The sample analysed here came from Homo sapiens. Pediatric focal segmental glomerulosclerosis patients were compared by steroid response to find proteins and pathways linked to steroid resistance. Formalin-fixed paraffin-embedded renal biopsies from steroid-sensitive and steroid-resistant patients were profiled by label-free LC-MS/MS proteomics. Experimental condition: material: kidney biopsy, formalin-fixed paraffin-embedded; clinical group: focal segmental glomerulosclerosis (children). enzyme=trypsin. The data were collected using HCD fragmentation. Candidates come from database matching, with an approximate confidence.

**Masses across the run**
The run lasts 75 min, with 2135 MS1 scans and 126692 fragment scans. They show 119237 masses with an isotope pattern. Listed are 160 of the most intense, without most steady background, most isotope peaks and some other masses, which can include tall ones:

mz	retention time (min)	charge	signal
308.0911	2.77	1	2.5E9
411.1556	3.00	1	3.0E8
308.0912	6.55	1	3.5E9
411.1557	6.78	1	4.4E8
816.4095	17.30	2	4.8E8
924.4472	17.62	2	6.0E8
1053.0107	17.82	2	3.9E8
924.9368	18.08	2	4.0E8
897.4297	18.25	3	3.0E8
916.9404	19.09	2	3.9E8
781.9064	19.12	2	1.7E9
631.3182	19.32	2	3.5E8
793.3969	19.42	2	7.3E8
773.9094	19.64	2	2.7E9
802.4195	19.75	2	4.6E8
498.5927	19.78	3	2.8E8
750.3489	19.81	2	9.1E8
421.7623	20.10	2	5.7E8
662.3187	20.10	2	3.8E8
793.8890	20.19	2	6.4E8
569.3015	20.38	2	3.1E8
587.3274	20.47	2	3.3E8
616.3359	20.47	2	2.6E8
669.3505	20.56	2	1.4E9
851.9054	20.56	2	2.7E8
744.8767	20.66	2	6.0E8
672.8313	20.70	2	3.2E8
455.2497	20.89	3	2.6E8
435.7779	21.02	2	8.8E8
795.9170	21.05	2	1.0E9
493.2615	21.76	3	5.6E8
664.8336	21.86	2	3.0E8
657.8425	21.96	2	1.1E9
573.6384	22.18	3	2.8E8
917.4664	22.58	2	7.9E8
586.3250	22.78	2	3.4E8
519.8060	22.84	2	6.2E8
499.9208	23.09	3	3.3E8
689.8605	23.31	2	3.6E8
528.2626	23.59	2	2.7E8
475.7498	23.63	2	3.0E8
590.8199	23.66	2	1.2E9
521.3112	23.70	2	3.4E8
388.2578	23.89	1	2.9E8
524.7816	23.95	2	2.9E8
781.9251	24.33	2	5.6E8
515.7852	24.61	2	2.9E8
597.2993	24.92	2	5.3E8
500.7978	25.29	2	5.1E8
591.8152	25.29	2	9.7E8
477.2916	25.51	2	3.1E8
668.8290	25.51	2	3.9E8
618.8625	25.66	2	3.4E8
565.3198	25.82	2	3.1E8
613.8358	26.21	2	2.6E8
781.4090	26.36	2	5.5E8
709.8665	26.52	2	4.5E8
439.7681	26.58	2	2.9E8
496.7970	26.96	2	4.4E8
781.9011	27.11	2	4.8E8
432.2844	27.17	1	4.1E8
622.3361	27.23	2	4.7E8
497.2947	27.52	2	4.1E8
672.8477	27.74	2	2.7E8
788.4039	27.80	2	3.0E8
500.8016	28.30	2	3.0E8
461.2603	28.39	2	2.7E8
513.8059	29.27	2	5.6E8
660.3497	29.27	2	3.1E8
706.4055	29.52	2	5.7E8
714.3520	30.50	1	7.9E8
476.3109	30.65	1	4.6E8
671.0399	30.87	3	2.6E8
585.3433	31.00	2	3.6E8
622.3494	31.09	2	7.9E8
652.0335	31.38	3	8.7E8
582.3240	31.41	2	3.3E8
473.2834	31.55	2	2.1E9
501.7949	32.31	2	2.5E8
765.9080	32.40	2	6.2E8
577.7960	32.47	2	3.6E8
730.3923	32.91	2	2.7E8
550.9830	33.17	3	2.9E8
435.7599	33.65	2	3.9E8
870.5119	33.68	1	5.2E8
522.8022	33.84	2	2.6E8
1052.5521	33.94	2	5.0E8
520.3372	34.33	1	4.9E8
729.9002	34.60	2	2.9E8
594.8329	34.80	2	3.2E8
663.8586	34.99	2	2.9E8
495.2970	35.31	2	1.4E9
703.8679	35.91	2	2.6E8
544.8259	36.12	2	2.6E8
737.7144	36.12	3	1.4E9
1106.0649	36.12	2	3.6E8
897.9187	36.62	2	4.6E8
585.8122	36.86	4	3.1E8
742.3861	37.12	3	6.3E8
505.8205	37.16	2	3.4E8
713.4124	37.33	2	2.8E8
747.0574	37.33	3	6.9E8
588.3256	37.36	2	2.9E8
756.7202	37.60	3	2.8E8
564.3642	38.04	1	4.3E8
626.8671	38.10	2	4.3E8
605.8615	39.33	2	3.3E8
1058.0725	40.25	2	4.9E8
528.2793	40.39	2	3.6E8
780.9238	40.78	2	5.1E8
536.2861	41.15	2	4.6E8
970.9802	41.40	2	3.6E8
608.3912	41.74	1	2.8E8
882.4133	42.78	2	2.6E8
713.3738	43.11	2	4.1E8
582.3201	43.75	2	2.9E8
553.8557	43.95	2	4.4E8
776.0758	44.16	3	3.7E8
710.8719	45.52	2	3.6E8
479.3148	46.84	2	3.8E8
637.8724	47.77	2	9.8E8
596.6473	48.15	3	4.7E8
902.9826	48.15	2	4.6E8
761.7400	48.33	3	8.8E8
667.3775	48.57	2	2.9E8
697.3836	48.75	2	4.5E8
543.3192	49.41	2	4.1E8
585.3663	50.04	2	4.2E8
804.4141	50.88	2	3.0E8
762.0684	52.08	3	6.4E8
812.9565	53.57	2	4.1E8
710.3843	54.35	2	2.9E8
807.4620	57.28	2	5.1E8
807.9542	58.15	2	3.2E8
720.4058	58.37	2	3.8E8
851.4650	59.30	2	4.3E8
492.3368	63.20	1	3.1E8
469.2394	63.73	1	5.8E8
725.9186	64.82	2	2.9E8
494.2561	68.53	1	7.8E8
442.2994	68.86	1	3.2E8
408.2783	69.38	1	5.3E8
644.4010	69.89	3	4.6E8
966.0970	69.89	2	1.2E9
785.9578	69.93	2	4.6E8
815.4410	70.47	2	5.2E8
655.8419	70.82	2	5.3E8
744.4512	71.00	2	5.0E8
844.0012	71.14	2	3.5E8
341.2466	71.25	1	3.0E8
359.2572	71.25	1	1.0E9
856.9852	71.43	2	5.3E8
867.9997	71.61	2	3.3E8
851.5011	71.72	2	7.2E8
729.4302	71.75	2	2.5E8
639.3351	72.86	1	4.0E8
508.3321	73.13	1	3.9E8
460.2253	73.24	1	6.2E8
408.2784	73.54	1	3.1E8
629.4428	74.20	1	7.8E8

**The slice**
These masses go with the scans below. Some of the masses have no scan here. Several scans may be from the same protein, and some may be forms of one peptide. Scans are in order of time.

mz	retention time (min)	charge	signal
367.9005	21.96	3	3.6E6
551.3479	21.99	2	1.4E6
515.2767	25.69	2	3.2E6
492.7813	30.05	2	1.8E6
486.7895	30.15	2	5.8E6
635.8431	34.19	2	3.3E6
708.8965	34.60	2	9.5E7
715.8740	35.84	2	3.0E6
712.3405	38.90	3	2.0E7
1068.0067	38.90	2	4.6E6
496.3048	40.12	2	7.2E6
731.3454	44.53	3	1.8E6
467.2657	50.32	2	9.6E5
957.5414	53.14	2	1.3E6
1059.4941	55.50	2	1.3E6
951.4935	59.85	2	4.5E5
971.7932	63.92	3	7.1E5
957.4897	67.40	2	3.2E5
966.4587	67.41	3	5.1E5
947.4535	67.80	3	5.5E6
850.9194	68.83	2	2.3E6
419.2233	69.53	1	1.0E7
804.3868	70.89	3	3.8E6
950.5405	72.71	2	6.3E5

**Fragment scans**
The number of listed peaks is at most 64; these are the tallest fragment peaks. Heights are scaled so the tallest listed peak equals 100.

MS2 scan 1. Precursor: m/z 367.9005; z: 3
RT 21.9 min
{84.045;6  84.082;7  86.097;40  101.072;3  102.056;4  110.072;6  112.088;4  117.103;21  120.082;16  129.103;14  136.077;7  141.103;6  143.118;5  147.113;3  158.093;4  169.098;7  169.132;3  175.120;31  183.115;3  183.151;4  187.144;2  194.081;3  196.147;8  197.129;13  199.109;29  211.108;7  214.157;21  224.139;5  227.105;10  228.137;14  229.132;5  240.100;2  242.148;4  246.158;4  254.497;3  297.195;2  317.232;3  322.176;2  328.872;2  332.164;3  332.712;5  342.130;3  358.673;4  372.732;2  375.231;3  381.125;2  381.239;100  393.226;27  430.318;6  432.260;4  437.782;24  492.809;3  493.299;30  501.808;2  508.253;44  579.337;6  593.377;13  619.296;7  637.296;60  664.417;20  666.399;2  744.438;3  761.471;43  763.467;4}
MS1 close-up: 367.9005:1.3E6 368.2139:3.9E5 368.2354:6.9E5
Peak annotations: 175.120 (y1 +R), 317.232 (y2 +K[Methyl]), 430.318 (y3 +L), 593.377 (y4 +Y), 297.195 (y4 2+), 664.417 (y5 +A), 332.712 (y5 2+), 761.471 (y6 +P), 381.239 (y6 2+), 254.497 (y6 3+), 437.782 (y7 2+ +L), 501.808 (y8 2+ +Q), 228.137 (b2 +VQ), 158.093 (y1-NH3), 744.438 (y6-NH3), 372.732 (y6-NH3 2+), 493.299 (y8-NH3 2+), 211.108 (b2-NH3), 141.103 (int(PA-CO)), 169.098 (int(PA)), 332.164 (int(PAY)), 84.045 (imm. Q-NH3), 86.097 (imm. L/I), 101.072 (imm. Q), 112.088 (imm. R-NH3), 136.077 (imm. Y)
Likeliest peptide: VQLPAYLK[Methyl]R 90%
Source protein: CDGSH iron-sulfur domain-containing protein 2 (CISD2, Q8N5K1)

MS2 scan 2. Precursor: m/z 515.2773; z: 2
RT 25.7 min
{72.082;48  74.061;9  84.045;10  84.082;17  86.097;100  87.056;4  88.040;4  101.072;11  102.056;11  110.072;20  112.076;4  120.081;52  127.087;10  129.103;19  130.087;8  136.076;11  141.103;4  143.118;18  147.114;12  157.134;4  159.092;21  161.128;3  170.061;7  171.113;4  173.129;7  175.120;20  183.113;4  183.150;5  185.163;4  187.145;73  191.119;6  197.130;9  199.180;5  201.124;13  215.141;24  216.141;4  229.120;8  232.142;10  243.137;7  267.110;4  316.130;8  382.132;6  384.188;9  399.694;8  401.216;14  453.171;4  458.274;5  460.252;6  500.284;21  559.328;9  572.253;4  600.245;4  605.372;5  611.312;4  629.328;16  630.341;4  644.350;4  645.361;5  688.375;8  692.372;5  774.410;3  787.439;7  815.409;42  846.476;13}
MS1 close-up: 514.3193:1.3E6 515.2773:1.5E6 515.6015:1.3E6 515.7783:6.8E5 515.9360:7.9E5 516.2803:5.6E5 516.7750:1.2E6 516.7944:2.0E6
Peak annotations: 175.120 (y1 +R), 500.284 (y4 +VPE), 815.409 (y6 +WE), 215.141 (b2 +TI), 401.216 (b3 +W), 629.328 (b5 +EV), 384.188 (y3-NH3), 399.694 (y6-NH3 2+), 197.130 (b2-H2O), 611.312 (b5-H2O), 74.061 (a1), 187.145 (a2), 201.124 (int(EV-CO)), 229.120 (int(EV)), 316.130 (int(WE)), 72.082 (imm. V), 84.045 (imm. E-H2O), 86.097 (imm. L/I), 102.056 (imm. E), 159.092 (imm. W)
Likeliest peptide: TIWEVPER 99%
Source protein: Mitogen-activated protein kinase 14 (MAPK14, Q16539)

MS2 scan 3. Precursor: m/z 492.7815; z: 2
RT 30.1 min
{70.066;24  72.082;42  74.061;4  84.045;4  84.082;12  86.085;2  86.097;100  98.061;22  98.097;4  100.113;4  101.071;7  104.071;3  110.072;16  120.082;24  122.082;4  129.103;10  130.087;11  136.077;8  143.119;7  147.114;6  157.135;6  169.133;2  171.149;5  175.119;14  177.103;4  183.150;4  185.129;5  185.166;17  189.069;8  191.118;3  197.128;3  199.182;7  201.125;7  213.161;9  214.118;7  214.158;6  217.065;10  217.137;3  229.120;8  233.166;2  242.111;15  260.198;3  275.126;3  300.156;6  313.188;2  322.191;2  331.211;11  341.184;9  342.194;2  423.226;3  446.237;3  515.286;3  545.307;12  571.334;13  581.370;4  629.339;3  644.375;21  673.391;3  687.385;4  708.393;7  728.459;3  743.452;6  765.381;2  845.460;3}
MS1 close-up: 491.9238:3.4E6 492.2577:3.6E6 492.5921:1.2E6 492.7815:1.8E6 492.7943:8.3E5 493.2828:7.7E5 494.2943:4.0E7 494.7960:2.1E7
Peak annotations: 175.119 (y1 +R), 331.211 (y3 +GV), 446.237 (y4 +D), 545.307 (y5 +V), 644.375 (y6 +V), 743.452 (y7 +V), 242.111 (b2 +[Formyl]-NV), 341.184 (b3 +V), 423.226 (b4-NH3), 214.118 (a2), 313.188 (a3), 72.082 (imm. V)
Likeliest peptide: [Formyl]-NVVVVDGVR 85%; or something else 15%
Source protein: Trifunctional enzyme subunit beta, mitochondrial (HADHB, P55084)

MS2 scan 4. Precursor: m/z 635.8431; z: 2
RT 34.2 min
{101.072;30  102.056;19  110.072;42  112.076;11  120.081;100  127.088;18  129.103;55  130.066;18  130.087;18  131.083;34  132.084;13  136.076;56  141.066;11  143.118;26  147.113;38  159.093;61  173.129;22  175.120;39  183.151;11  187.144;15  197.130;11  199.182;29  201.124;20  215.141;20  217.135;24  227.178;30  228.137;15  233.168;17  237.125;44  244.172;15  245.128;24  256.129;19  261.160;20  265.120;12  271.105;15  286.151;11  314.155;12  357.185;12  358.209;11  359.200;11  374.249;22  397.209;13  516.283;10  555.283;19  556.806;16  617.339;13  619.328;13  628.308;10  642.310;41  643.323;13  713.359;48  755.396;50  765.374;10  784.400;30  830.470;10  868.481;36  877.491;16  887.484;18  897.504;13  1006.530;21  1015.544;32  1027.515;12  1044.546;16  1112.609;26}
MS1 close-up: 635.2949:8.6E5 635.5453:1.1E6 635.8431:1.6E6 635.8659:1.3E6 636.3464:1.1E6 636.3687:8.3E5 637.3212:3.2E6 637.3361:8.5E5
Peak annotations: 147.113 (y1 +K), 397.209 (y3 +SY), 555.283 (y5 +GT), 642.310 (y6 +S), 755.396 (y7 +L), 868.481 (y8 +L), 1015.544 (y9 +F), 1112.609 (y10 +P), 556.806 (y10 2+), 256.129 (b2 +[Carbamidomethyl]-TP), 516.283 (b4 +FL), 129.103 (y1-H2O), 130.087 (y1-NH3), 131.083 (a1), 228.137 (a2), 120.081 (imm. F), 136.076 (imm. Y)
Likeliest peptide: [Carbamidomethyl]-TPFLLSGTSYK 80%; or something else 20%
Source protein: Trifunctional enzyme subunit beta, mitochondrial (HADHB, P55084), if the peptide is right

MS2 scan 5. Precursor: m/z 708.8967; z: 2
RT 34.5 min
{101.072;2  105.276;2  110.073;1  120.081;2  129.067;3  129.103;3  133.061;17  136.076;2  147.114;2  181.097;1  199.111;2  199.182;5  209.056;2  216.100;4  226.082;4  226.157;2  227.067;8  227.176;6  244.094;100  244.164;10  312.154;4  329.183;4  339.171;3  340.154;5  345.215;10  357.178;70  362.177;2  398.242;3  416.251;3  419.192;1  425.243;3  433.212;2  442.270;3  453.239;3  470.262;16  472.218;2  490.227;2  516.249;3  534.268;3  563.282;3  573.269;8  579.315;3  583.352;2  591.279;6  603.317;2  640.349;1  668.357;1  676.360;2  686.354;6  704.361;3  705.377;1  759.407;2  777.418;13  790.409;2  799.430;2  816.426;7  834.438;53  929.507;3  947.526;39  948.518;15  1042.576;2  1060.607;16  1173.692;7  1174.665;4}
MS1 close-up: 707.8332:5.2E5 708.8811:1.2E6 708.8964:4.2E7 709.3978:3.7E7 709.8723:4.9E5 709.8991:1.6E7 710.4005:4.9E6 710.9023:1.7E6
Peak annotations: 147.114 (y1 +K), 244.164 (y2 +P), 345.215 (y3 +T), 416.251 (y4 +A), 579.315 (y5 +Y), 777.418 (y7 +PT), 834.438 (y8 +G), 947.526 (y9 +L), 1060.607 (y10 +L), 1173.692 (y11 +L), 244.094 (b2 +DQ), 357.178 (b3 +L), 470.262 (b4 +L), 583.352 (b5 +L), 129.103 (y1-H2O), 226.157 (y2-H2O), 398.242 (y4-H2O), 759.407 (y7-H2O), 816.426 (y8-H2O), 929.507 (y9-H2O), 226.082 (b2-H2O), 227.067 (b2-NH3), 339.171 (b3-H2O), 340.154 (b3-NH3), 453.239 (b4-NH3), 216.100 (a2), 329.183 (a3), 442.270 (a4), 199.182 (int(LL-CO)), 227.176 (int(LL)), 419.192 (int(GPTY)), 433.212 (int(PTYA)), 101.072 (imm. Q), 136.076 (imm. Y)
Likeliest peptide: DQLLLGPTYATPK 99%
Source protein: Trifunctional enzyme subunit beta, mitochondrial (HADHB, P55084)

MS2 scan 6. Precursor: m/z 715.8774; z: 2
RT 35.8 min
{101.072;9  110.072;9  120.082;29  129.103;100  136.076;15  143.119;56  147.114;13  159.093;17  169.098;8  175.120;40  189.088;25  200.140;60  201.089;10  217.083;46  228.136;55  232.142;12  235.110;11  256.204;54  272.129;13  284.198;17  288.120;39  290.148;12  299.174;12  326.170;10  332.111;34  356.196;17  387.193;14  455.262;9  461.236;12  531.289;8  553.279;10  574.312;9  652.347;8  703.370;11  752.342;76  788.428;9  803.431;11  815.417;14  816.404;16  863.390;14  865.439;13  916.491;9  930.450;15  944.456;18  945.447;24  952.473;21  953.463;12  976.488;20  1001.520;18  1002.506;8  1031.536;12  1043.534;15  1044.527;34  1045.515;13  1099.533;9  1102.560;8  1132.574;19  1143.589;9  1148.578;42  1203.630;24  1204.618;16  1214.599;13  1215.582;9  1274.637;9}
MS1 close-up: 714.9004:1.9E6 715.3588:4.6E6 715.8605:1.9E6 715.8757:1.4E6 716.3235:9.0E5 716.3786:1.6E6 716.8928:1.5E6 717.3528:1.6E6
Peak annotations: 147.114 (y1 +K), 461.236 (y4 +AQD), 574.312 (y5 +L), 703.370 (y6 +E), 863.390 (y7 +C[Carbamidomethyl]), 976.488 (y8 +L), 1132.574 (y10 +GV), 1203.630 (y11 +A), 1274.637 (y12 +A), 228.136 (b2 +[Carbamidomethyl]-VA), 299.174 (b3 +A), 356.196 (b4 +G), 455.262 (b5 +V), 129.103 (a1), 200.140 (a2), 101.072 (imm. Q)
Likeliest peptide: [Carbamidomethyl]-VAAGVLC[Carbamidomethyl]ELAQDK 80%; or something else 20%
Source protein: Catenin beta-1 (CTNNB1, P35222) (or a close relative), if the peptide is right

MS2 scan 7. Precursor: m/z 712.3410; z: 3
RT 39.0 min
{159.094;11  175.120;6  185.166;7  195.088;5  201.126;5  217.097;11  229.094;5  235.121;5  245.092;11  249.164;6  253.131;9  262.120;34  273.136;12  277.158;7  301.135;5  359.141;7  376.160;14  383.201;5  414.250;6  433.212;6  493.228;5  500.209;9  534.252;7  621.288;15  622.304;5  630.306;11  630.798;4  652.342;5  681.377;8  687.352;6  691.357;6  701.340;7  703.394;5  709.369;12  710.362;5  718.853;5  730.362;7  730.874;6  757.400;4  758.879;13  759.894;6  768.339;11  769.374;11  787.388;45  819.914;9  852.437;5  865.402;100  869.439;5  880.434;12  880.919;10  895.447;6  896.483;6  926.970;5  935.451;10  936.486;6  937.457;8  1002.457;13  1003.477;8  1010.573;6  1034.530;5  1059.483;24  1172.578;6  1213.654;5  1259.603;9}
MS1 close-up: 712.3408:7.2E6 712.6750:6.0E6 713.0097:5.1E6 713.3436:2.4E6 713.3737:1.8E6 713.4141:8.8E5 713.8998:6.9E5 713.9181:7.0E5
Peak annotations: 175.120 (y1 +R), 493.228 (y4 +TGC[Carbamidomethyl]), 621.288 (y6 +GA), 768.339 (y7 +F), 865.402 (y8 +P), 433.212 (y8 2+), 1002.457 (y9 +H), 1059.483 (y10 +G), 1172.578 (y11 +L), 1259.603 (y12 +S), 630.306 (y12 2+), 730.362 (y14 2+ +SL), 758.879 (y15 2+ +G), 787.388 (y16 2+ +G), 880.434 (y17 2+ +W), 937.457 (y18 2+ +N), 262.120 (b2 +FN), 376.160 (b3 +N), 245.092 (b2-NH3), 359.141 (b3-NH3), 195.088 (int(GH)), 201.126 (int(SL)), 229.094 (int(NN)), 235.121 (int(HP)), 159.094 (imm. W)
Likeliest peptide: FNNWGGSLSLGHPFGATGC[Carbamidomethyl]R 99%
Source protein: Trifunctional enzyme subunit beta, mitochondrial (HADHB, P55084)

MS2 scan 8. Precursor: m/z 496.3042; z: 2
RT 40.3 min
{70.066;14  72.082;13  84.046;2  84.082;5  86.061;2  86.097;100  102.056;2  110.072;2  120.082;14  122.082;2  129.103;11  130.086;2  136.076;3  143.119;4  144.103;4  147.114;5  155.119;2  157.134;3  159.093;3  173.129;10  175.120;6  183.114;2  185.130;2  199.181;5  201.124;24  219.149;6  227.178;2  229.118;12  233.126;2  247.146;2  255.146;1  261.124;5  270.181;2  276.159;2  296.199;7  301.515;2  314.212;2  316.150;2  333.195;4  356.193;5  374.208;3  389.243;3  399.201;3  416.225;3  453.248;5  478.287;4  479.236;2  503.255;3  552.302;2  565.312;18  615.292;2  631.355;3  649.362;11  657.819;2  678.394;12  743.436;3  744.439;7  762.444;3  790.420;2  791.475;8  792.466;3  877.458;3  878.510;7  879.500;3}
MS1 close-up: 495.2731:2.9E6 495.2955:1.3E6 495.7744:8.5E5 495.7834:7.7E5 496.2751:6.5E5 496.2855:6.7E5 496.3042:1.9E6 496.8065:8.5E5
Peak annotations: 175.120 (y1 +R), 565.312 (y4 +SK[Formyl]F), 678.394 (y5 +I), 791.475 (y6 +L), 878.510 (y7 +S), 201.124 (b2 +LS), 314.212 (b3 +L), 183.114 (b2-H2O), 296.199 (b3-H2O), 173.129 (a2), 199.181 (int(LI-CO)), 227.178 (int(LI)), 86.097 (imm. L/I), 120.082 (imm. F)
Likeliest peptide: LSLISK[Formyl]FR 90%
Source protein: Trifunctional enzyme subunit beta, mitochondrial (HADHB, P55084) (or a close relative)

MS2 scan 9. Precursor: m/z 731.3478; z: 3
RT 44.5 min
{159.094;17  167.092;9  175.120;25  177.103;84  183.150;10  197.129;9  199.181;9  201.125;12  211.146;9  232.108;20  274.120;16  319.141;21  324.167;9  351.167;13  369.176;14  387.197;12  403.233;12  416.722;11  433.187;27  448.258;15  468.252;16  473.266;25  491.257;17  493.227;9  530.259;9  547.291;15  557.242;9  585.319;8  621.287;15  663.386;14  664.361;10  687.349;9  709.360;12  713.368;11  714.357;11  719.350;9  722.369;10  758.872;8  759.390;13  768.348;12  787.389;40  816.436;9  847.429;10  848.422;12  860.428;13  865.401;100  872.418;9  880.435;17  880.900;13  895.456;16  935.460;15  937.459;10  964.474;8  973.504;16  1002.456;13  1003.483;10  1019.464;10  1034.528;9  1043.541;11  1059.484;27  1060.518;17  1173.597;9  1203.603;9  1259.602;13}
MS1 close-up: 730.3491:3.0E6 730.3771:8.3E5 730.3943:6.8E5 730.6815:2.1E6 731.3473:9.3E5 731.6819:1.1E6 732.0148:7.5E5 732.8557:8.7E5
Peak annotations: none made
Likeliest peptide: unassigned

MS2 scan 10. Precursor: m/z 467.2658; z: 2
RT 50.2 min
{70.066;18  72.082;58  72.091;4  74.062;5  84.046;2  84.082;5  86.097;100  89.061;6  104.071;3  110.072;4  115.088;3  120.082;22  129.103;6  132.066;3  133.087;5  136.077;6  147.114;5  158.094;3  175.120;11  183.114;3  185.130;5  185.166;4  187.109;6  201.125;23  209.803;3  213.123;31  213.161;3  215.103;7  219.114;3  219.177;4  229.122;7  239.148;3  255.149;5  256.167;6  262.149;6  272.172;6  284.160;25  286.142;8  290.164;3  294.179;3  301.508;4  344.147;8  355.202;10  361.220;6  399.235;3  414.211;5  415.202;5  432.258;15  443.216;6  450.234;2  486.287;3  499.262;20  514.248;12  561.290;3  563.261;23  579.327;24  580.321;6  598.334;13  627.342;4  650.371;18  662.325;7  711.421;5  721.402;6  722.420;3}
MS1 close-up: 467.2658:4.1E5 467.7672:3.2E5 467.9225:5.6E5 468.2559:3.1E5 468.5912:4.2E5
Peak annotations: 175.120 (y1 +R), 262.149 (y2 +S), 361.220 (y3 +V), 432.258 (y4 +A), 579.327 (y5 +F), 290.164 (y5 2+), 650.371 (y6 +A), 721.402 (y7 +A), 213.123 (b2 +[Formyl]-LA), 284.160 (b3 +A), 355.202 (b4 +A), 158.094 (y1-NH3), 185.130 (a2), 256.167 (a3), 187.109 (int(VS)), 219.114 (int(AF)), 72.082 (imm. V), 86.097 (imm. L/I), 120.082 (imm. F)
Likeliest peptide: [Formyl]-LAAAFAVSR 90%
Source protein: Trifunctional enzyme subunit beta, mitochondrial (HADHB, P55084)

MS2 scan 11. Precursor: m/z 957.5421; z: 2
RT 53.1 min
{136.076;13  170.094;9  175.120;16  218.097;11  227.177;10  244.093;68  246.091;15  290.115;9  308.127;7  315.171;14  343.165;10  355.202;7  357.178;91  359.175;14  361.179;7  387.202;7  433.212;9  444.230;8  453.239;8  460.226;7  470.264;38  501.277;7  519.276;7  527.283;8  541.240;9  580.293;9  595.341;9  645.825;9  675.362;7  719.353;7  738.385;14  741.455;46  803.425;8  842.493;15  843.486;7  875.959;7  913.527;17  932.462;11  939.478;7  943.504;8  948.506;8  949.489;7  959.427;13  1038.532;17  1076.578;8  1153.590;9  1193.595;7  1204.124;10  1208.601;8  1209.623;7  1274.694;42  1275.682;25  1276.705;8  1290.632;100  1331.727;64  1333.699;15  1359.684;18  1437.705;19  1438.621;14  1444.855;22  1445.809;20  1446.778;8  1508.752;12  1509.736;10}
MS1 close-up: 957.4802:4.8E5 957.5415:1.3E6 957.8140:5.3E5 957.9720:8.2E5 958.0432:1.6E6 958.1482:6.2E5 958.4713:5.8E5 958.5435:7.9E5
Against scan 5, this peptide measures about 497.29 Da heavier. Shared peaks include that scan's b2, b3 and b4. Moved by the same mass: scan 5's y2 to 741.455 (y6 here), y3 to 842.493 (y7 here), y4 to 913.527 (y8 here), y7 to 1274.694 (y11 here), y8 to 1331.727 (y12 here).
Peak annotations: 741.455 (y6), 842.493 (y7 +T), 913.527 (y8 +A), 1076.578 (y9 +Y), 1274.694 (y11 +PT), 1331.727 (y12 +G), 244.093 (b2 +DQ), 357.178 (b3 +L), 470.264 (b4 +L), 453.239 (b4-NH3), 433.212 (int(PTYA)), 136.076 (imm. Y)
Likeliest peptide: DQLLLGPTYATPKVLEK[Formyl] 50%; or DQLLLGPTYATPK[Formyl]VLEK 35%
Too few site-determining ions to place the modification firmly.
Source protein: Trifunctional enzyme subunit beta, mitochondrial (HADHB, P55084)

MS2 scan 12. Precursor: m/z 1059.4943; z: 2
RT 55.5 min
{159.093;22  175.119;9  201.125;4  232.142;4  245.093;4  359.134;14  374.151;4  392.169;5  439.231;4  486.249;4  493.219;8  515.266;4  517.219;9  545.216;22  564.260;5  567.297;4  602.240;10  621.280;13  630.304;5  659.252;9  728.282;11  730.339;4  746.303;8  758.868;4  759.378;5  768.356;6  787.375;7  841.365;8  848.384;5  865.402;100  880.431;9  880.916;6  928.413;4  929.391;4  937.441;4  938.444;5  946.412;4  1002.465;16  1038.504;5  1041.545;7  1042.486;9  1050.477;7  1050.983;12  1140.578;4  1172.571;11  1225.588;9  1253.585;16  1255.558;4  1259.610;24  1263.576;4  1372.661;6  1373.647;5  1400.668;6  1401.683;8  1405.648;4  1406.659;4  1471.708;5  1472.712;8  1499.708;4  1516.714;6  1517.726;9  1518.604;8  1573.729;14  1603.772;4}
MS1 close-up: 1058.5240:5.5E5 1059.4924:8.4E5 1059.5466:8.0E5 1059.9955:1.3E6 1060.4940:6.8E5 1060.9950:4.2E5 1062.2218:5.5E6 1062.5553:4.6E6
Relative to scan 7, the neutral mass is about 17.03 Da lighter. The peaks in common include scan 7's y9, y11, y12, y12 2+, y15 2+, y16 2+, y17 2+ and y18 2+. Moved by the same mass: scan 7's b2 to 245.093, b3 to 359.134.
Peak annotations: 175.119 (y1 +R), 392.169 (y3 +GC[Carbamidomethyl]), 493.219 (y4 +T), 564.260 (y5 +A), 621.280 (y6 +G), 768.356 (y7 +F), 865.402 (y8 +P), 1002.465 (y9 +H), 1172.571 (y11 +LG), 1259.610 (y12 +S), 630.304 (y12 2+), 1372.661 (y13 +L), 1516.714 (y15 +GS), 758.868 (y15 2+), 1573.729 (y16 +G), 787.375 (y16 2+), 880.431 (y17 2+ +W), 937.441 (y18 2+ +N), 245.093 (b2 +FN[Ammonia-loss]), 359.134 (b3 +N), 545.216 (b4 +W), 602.240 (b5 +G), 659.252 (b6 +G), 746.303 (b7 +S), 946.412 (b9 +LS), 1253.585 (b12 +LGH), 848.384 (y8-NH3), 1499.708 (y15-NH3), 728.282 (b7-H2O), 841.365 (b8-H2O), 928.413 (b9-H2O), 929.391 (b9-NH3), 517.219 (a4), 1225.588 (a12), 1050.477 (p-H2O 2+), 1050.983 (p-NH3 2+), 201.125 (int(SL)), 159.093 (imm. W), 1517.726 (y15 isotope)
Likeliest peptide: FN[Ammonia-loss]NWGGSLSLGHPFGATGC[Carbamidomethyl]R 70%; or something else 30%
Source protein: Trifunctional enzyme subunit beta, mitochondrial (HADHB, P55084), if the peptide is right

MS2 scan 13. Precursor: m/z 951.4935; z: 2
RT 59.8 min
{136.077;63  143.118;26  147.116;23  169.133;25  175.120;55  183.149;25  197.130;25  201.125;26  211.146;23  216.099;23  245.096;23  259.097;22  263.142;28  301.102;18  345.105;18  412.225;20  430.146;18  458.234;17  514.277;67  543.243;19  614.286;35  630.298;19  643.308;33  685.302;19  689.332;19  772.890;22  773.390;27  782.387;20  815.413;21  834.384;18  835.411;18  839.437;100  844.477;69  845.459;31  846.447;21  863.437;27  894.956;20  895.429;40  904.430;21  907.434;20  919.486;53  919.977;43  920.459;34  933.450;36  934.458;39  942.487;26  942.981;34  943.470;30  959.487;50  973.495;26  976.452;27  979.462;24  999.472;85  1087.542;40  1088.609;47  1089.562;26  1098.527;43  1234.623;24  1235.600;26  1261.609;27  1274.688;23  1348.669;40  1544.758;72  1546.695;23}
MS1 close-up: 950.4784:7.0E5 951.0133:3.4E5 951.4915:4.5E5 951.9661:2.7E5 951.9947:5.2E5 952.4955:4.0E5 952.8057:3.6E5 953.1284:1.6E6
Peak annotations: 175.120 (y1 +R), 844.477 (y7), 973.495 (y8 +E), 1087.542 (y9 +N), 1234.623 (y10 +F), 1348.669 (y11 +N), 1544.758 (y13 +PV), 772.890 (y13 2+), 894.956 (y15 2+ +PM[Oxidation]), 211.146 (b2 +IP), 815.413 (b7), 183.149 (a2), 919.486 (p-CH4SO 2+), 942.487 (p-H2O 2+), 942.981 (p-NH3 2+), 773.390 (y13 2+ isotope)
Likeliest peptide: IPM[Oxidation]PVNFNEPLSMLQR 99%
Source protein: Oxysterol-binding protein 1 (OSBP, P22059) (or a close relative)

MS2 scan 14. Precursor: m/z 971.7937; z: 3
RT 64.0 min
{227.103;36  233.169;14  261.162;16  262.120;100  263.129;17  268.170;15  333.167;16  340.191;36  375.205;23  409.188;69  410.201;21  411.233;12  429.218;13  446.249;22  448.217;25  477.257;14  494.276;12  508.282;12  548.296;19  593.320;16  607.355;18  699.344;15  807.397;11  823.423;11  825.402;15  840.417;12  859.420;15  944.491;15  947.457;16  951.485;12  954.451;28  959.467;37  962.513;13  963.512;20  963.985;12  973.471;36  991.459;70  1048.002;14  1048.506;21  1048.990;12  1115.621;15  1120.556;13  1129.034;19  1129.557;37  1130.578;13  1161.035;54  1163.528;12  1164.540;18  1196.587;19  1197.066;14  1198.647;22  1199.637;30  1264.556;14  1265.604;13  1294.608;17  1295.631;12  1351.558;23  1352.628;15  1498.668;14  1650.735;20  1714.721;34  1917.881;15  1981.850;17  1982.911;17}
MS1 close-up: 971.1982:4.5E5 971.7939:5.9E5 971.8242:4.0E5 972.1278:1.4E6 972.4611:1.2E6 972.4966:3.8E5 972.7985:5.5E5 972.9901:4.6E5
Peak annotations: 448.217 (y4), 1351.558 (y12), 1714.721 (y15 +SEF), 1981.850 (y18 +PAV), 1161.035 (y21 2+ +PEL), 262.120 (b2 +FN), 409.188 (b3 +F), 593.320 (b5 +LA), 1199.637 (b11), 1129.034 (y21-CH4SO 2+), 340.191 (int(PEL)), 375.205 (int(NFL)), 508.282 (int(PELPA))
Likeliest peptide: FNFLAPELPAVSEFSTSETM[Oxidation]GH[Carbamidomethyl]SADR 35%; or something else 65%
Source protein: Trifunctional enzyme subunit beta, mitochondrial (HADHB, P55084), if the peptide is right

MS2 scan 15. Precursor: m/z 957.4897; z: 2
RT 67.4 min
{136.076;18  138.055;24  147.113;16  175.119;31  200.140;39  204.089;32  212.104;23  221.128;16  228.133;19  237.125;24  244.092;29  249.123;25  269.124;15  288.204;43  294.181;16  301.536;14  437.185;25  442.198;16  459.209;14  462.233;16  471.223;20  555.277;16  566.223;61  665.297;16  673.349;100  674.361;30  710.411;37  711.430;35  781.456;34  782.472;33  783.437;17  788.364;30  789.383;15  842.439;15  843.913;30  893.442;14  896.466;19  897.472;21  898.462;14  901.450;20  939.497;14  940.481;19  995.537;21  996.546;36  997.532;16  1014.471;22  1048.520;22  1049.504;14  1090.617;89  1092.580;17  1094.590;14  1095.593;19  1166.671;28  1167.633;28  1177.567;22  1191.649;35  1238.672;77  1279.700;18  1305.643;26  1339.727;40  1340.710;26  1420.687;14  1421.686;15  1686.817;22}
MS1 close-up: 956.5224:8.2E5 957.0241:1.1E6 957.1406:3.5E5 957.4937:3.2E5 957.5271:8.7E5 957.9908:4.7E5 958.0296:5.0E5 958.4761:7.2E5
Peak annotations: 175.119 (y1 +R), 673.349 (y5), 788.364 (y6 +D), 901.450 (y7 +L), 1048.520 (y8 +F), 1177.567 (y9 +E), 1305.643 (y10 +Q), 1686.817 (y14), 843.913 (y14 2+), 228.133 (b2 +NI), 200.140 (a2), 269.124 (int(PNG))
Likeliest peptide: NIPNGLQEFLDPLC[Carbamidomethyl]QR 99%
Source protein: Afadin (AFDN, P55196)

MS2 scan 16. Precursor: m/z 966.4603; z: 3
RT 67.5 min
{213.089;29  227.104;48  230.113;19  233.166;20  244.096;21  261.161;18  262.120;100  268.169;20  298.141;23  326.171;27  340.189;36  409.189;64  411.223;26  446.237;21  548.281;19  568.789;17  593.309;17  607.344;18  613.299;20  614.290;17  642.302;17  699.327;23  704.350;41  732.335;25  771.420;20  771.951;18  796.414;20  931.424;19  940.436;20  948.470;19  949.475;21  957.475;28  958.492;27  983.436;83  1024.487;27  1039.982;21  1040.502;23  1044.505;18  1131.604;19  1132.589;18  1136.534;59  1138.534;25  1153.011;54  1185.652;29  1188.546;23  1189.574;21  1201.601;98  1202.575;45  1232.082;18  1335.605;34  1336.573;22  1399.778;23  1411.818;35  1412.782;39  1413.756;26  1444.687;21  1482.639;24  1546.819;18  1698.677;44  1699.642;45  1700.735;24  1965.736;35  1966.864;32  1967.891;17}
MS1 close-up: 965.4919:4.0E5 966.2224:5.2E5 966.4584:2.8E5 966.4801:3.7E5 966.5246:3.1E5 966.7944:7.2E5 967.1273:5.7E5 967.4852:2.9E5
Peak annotations: 642.302 (y5), 699.327 (y6 +G), 931.424 (y8 +TM), 1482.639 (y13), 1698.677 (y15 +SE), 983.436 (y18 2+ +PAV), 1039.982 (y19 2+ +L), 1153.011 (y21 2+ +PE), 1188.546 (y22 2+ +A), 262.120 (b2 +FN), 409.189 (b3 +F), 593.309 (b5 +LA), 268.169 (int(PAV)), 298.141 (int(APE)), 340.189 (int(PEL)), 411.223 (int(LAPE)), 607.344 (int(PELPAV))
Likeliest peptide: FNFLAPELPAVSEFSTSETMGH[Carbamidomethyl]SADR 35%; or something else 65%
Source protein: Trifunctional enzyme subunit beta, mitochondrial (HADHB, P55084), if the peptide is right

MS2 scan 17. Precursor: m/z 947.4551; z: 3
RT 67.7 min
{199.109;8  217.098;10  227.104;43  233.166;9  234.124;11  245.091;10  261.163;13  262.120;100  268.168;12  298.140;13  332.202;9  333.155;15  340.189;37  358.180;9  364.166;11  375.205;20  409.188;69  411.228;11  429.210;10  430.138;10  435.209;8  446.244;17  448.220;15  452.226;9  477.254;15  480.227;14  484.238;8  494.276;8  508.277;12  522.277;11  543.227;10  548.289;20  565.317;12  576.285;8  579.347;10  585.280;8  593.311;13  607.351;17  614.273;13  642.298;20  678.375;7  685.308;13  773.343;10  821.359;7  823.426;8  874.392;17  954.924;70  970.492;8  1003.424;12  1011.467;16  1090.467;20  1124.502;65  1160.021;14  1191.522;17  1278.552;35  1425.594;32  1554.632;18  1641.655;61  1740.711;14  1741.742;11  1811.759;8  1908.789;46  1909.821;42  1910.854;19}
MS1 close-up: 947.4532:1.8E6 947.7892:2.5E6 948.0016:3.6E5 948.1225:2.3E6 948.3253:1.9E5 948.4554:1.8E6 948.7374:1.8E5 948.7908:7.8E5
Peak annotations: 448.220 (y4), 585.280 (y5 +H), 642.298 (y6 +G), 773.343 (y7 +M), 874.392 (y8 +T), 1003.424 (y9 +E), 1090.467 (y10 +S), 1191.522 (y11 +T), 1278.552 (y12 +S), 1425.594 (y13 +F), 1554.632 (y14 +E), 1641.655 (y15 +S), 821.359 (y15 2+), 1811.759 (y17 +AV), 954.924 (y18 2+ +P), 1011.467 (y19 2+ +L), 1124.502 (y21 2+ +PE), 1160.021 (y22 2+ +A), 262.120 (b2 +FN), 409.188 (b3 +F), 522.277 (b4 +L), 593.311 (b5 +A), 245.091 (b2-NH3), 576.285 (b5-NH3), 234.124 (a2), 494.276 (a4), 565.317 (a5), 199.109 (int(PE-CO)), 227.104 (int(PE)), 233.166 (int(FL-CO)), 261.163 (int(FL)), 268.168 (int(PAV)), 298.140 (int(APE)), 340.189 (int(PEL)), 375.205 (int(NFL)), 411.228 (int(LAPE)), 446.244 (int(NFLA)), 508.277 (int(PELPA)), 607.351 (int(PELPAV))
Likeliest peptide: FNFLAPELPAVSEFSTSETMGHSADR 99%
Source protein: Trifunctional enzyme subunit beta, mitochondrial (HADHB, P55084)

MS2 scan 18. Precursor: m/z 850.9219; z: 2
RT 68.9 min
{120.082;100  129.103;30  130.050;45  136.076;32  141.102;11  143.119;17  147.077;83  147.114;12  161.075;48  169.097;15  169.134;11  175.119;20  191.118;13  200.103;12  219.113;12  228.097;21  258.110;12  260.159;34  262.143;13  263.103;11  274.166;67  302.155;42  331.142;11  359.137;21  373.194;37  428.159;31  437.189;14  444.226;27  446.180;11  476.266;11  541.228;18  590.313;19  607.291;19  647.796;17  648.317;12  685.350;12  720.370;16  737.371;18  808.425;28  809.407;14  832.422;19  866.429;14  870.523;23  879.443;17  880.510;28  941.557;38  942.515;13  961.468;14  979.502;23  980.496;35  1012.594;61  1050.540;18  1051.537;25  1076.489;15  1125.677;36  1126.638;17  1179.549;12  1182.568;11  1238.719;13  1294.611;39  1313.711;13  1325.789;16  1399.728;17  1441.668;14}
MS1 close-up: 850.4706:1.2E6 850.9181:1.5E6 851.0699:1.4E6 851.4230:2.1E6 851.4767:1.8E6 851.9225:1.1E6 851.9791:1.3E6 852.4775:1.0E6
Peak annotations: 147.077 (y1 +Q), 260.159 (y2 +L), 219.113 (b2 +FA), 979.502 (b8), 1050.540 (b9 +A), 1179.549 (b10 +E), 1294.611 (b11 +D), 647.796 (b11 2+), 1441.668 (b12 +F), 130.050 (y1-NH3), 961.468 (b8-H2O), 191.118 (a2), 120.082 (imm. F)
Likeliest peptide: FADEFNK[Methyl]LAEDFLQ 50%; or FADE[Methyl]FNKLAEDFLQ 20%; or FAD[Methyl]EFNKLAEDFLQ 15%; or something else 15%
Too few site-determining ions to place the modification firmly.
Source protein: Serine hydrolase BPHL (BPHL, Q86WA6)

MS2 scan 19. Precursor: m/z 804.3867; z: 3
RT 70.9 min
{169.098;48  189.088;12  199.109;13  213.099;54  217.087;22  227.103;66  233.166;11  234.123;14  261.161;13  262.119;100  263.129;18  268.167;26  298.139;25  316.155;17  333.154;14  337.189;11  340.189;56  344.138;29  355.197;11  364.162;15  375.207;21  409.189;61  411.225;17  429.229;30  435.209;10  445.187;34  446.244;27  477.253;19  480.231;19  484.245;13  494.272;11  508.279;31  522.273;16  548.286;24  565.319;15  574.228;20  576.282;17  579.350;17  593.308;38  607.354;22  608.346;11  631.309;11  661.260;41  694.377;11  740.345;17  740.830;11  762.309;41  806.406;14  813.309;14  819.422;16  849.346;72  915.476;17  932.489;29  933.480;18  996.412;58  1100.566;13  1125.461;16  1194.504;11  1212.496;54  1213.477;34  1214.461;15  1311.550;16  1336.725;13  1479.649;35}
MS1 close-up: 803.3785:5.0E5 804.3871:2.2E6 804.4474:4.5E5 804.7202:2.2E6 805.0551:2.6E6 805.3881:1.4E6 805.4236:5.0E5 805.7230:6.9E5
Against scan 17, the neutral mass is about 429.21 Da lighter. The peaks in common include scan 17's b2, b3, b4 and b5. Moved by the same mass: that scan's y6 to 213.099 (y2 here), y7 to 344.138 (y3 here), y8 to 445.187 (y4 here), y9 to 574.228 (y5 here), y10 to 661.260 (y6 here).
Peak annotations: 213.099 (y2 +GH), 344.138 (y3 +M), 445.187 (y4 +T), 574.228 (y5 +E), 661.260 (y6 +S), 762.309 (y7 +T), 849.346 (y8 +S), 996.412 (y9 +F), 1125.461 (y10 +E), 1212.496 (y11 +S), 1311.550 (y12 +V), 1479.649 (y14 +PA), 262.119 (b2 +FN), 409.189 (b3 +F), 522.273 (b4 +L), 593.308 (b5 +A), 932.489 (b8 +PEL), 1100.566 (b10 +PA), 576.282 (b5-NH3), 915.476 (b8-NH3), 234.123 (a2), 169.098 (int(AP)), 189.088 (int(ST)), 199.109 (int(PE-CO)), 227.103 (int(PE)), 233.166 (int(FL-CO)), 261.161 (int(FL)), 268.167 (int(PAV)), 298.139 (int(APE)), 340.189 (int(PEL)), 355.197 (int(PAVS)), 411.225 (int(LAPE)), 508.279 (int(PELPA)), 631.309 (int(PAVSEF))
Likeliest peptide: FNFLAPELPAVSEFSTSETMGH 99%
Source protein: Trifunctional enzyme subunit beta, mitochondrial (HADHB, P55084)

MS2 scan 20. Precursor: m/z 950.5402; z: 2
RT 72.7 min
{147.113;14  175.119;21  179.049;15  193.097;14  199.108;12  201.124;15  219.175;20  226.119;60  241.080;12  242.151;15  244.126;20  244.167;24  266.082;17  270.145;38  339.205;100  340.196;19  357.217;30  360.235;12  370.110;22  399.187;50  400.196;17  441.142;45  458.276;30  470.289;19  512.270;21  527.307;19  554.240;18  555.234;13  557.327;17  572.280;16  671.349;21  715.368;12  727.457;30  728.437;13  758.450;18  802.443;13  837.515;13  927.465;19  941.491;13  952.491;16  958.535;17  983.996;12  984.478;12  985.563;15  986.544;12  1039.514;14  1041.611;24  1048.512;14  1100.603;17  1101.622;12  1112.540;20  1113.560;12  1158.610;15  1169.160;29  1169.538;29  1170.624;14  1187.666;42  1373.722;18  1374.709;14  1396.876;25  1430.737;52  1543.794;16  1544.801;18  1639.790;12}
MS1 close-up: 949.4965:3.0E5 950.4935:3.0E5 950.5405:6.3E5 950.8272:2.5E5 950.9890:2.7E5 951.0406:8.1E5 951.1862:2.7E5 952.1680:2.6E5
Peak annotations: 147.113 (y1 +K), 1100.603 (y12), 1187.666 (y13 +S), 1373.722 (y14 +W), 1430.737 (y15 +G), 244.126 (b2 +[Carbamidomethyl]-VS), 357.217 (b3 +L), 470.289 (b4 +L), 527.307 (b5 +G), 201.124 (y2-NH3), 1170.624 (y13-NH3), 226.119 (b2-H2O), 339.205 (b3-H2O)
Likeliest peptide: [Carbamidomethyl]-VSLLGWSDGGITALIAAAK 35%; or something else 65%
Source protein: Serine hydrolase BPHL (BPHL, Q86WA6), if the peptide is right

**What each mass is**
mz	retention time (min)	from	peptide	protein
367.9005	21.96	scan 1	VQLPAYLK[Methyl]R	CISD2
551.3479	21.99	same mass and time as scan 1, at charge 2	VQLPAYLK[Methyl]R	CISD2
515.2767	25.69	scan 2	TIWEVPER	MAPK14
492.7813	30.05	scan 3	[Formyl]-NVVVVDGVR	HADHB
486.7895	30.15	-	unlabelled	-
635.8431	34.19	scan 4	[Carbamidomethyl]-TPFLLSGTSYK (uncertain)	HADHB, if the peptide is right
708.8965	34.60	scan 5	DQLLLGPTYATPK	HADHB
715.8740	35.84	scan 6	[Carbamidomethyl]-VAAGVLC[Carbamidomethyl]ELAQDK (uncertain)	CTNNB1 (or a close relative), if the peptide is right
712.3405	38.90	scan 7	FNNWGGSLSLGHPFGATGC[Carbamidomethyl]R	HADHB
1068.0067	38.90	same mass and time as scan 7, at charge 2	FNNWGGSLSLGHPFGATGC[Carbamidomethyl]R	HADHB
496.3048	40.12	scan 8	LSLISK[Formyl]FR	HADHB (or a close relative)
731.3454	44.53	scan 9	unlabelled	-
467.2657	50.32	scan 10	[Formyl]-LAAAFAVSR	HADHB
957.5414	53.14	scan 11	DQLLLGPTYATPKVLEK[Formyl] (site uncertain)	HADHB
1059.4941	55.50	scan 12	FN[Ammonia-loss]NWGGSLSLGHPFGATGC[Carbamidomethyl]R (uncertain)	HADHB, if the peptide is right
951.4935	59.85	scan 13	IPM[Oxidation]PVNFNEPLSMLQR	OSBP (or a close relative)
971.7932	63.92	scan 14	FNFLAPELPAVSEFSTSETM[Oxidation]GH[Carbamidomethyl]SADR (only a guess)	HADHB, if the peptide is right
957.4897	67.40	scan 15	NIPNGLQEFLDPLC[Carbamidomethyl]QR	AFDN
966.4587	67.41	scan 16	FNFLAPELPAVSEFSTSETMGH[Carbamidomethyl]SADR (only a guess)	HADHB, if the peptide is right
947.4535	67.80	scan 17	FNFLAPELPAVSEFSTSETMGHSADR	HADHB
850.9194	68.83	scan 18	FADEFNK[Methyl]LAEDFLQ (site uncertain)	BPHL
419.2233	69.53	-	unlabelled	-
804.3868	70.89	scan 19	FNFLAPELPAVSEFSTSETMGH	HADHB
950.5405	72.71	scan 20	[Carbamidomethyl]-VSLLGWSDGGITALIAAAK (only a guess)	BPHL, if the peptide is right

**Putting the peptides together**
- Scans 3, 5, 7, 8, 10, 11, 17 and 19: 8 peptides of Trifunctional enzyme subunit beta, mitochondrial (HADHB, P55084). These scans cover residues 53-61, 196-238, 349-365 and 417-436 of its 474 residues. 1 of the peptides could also come from a close relative. Scans 4, 12, 14 and 16 may belong here too.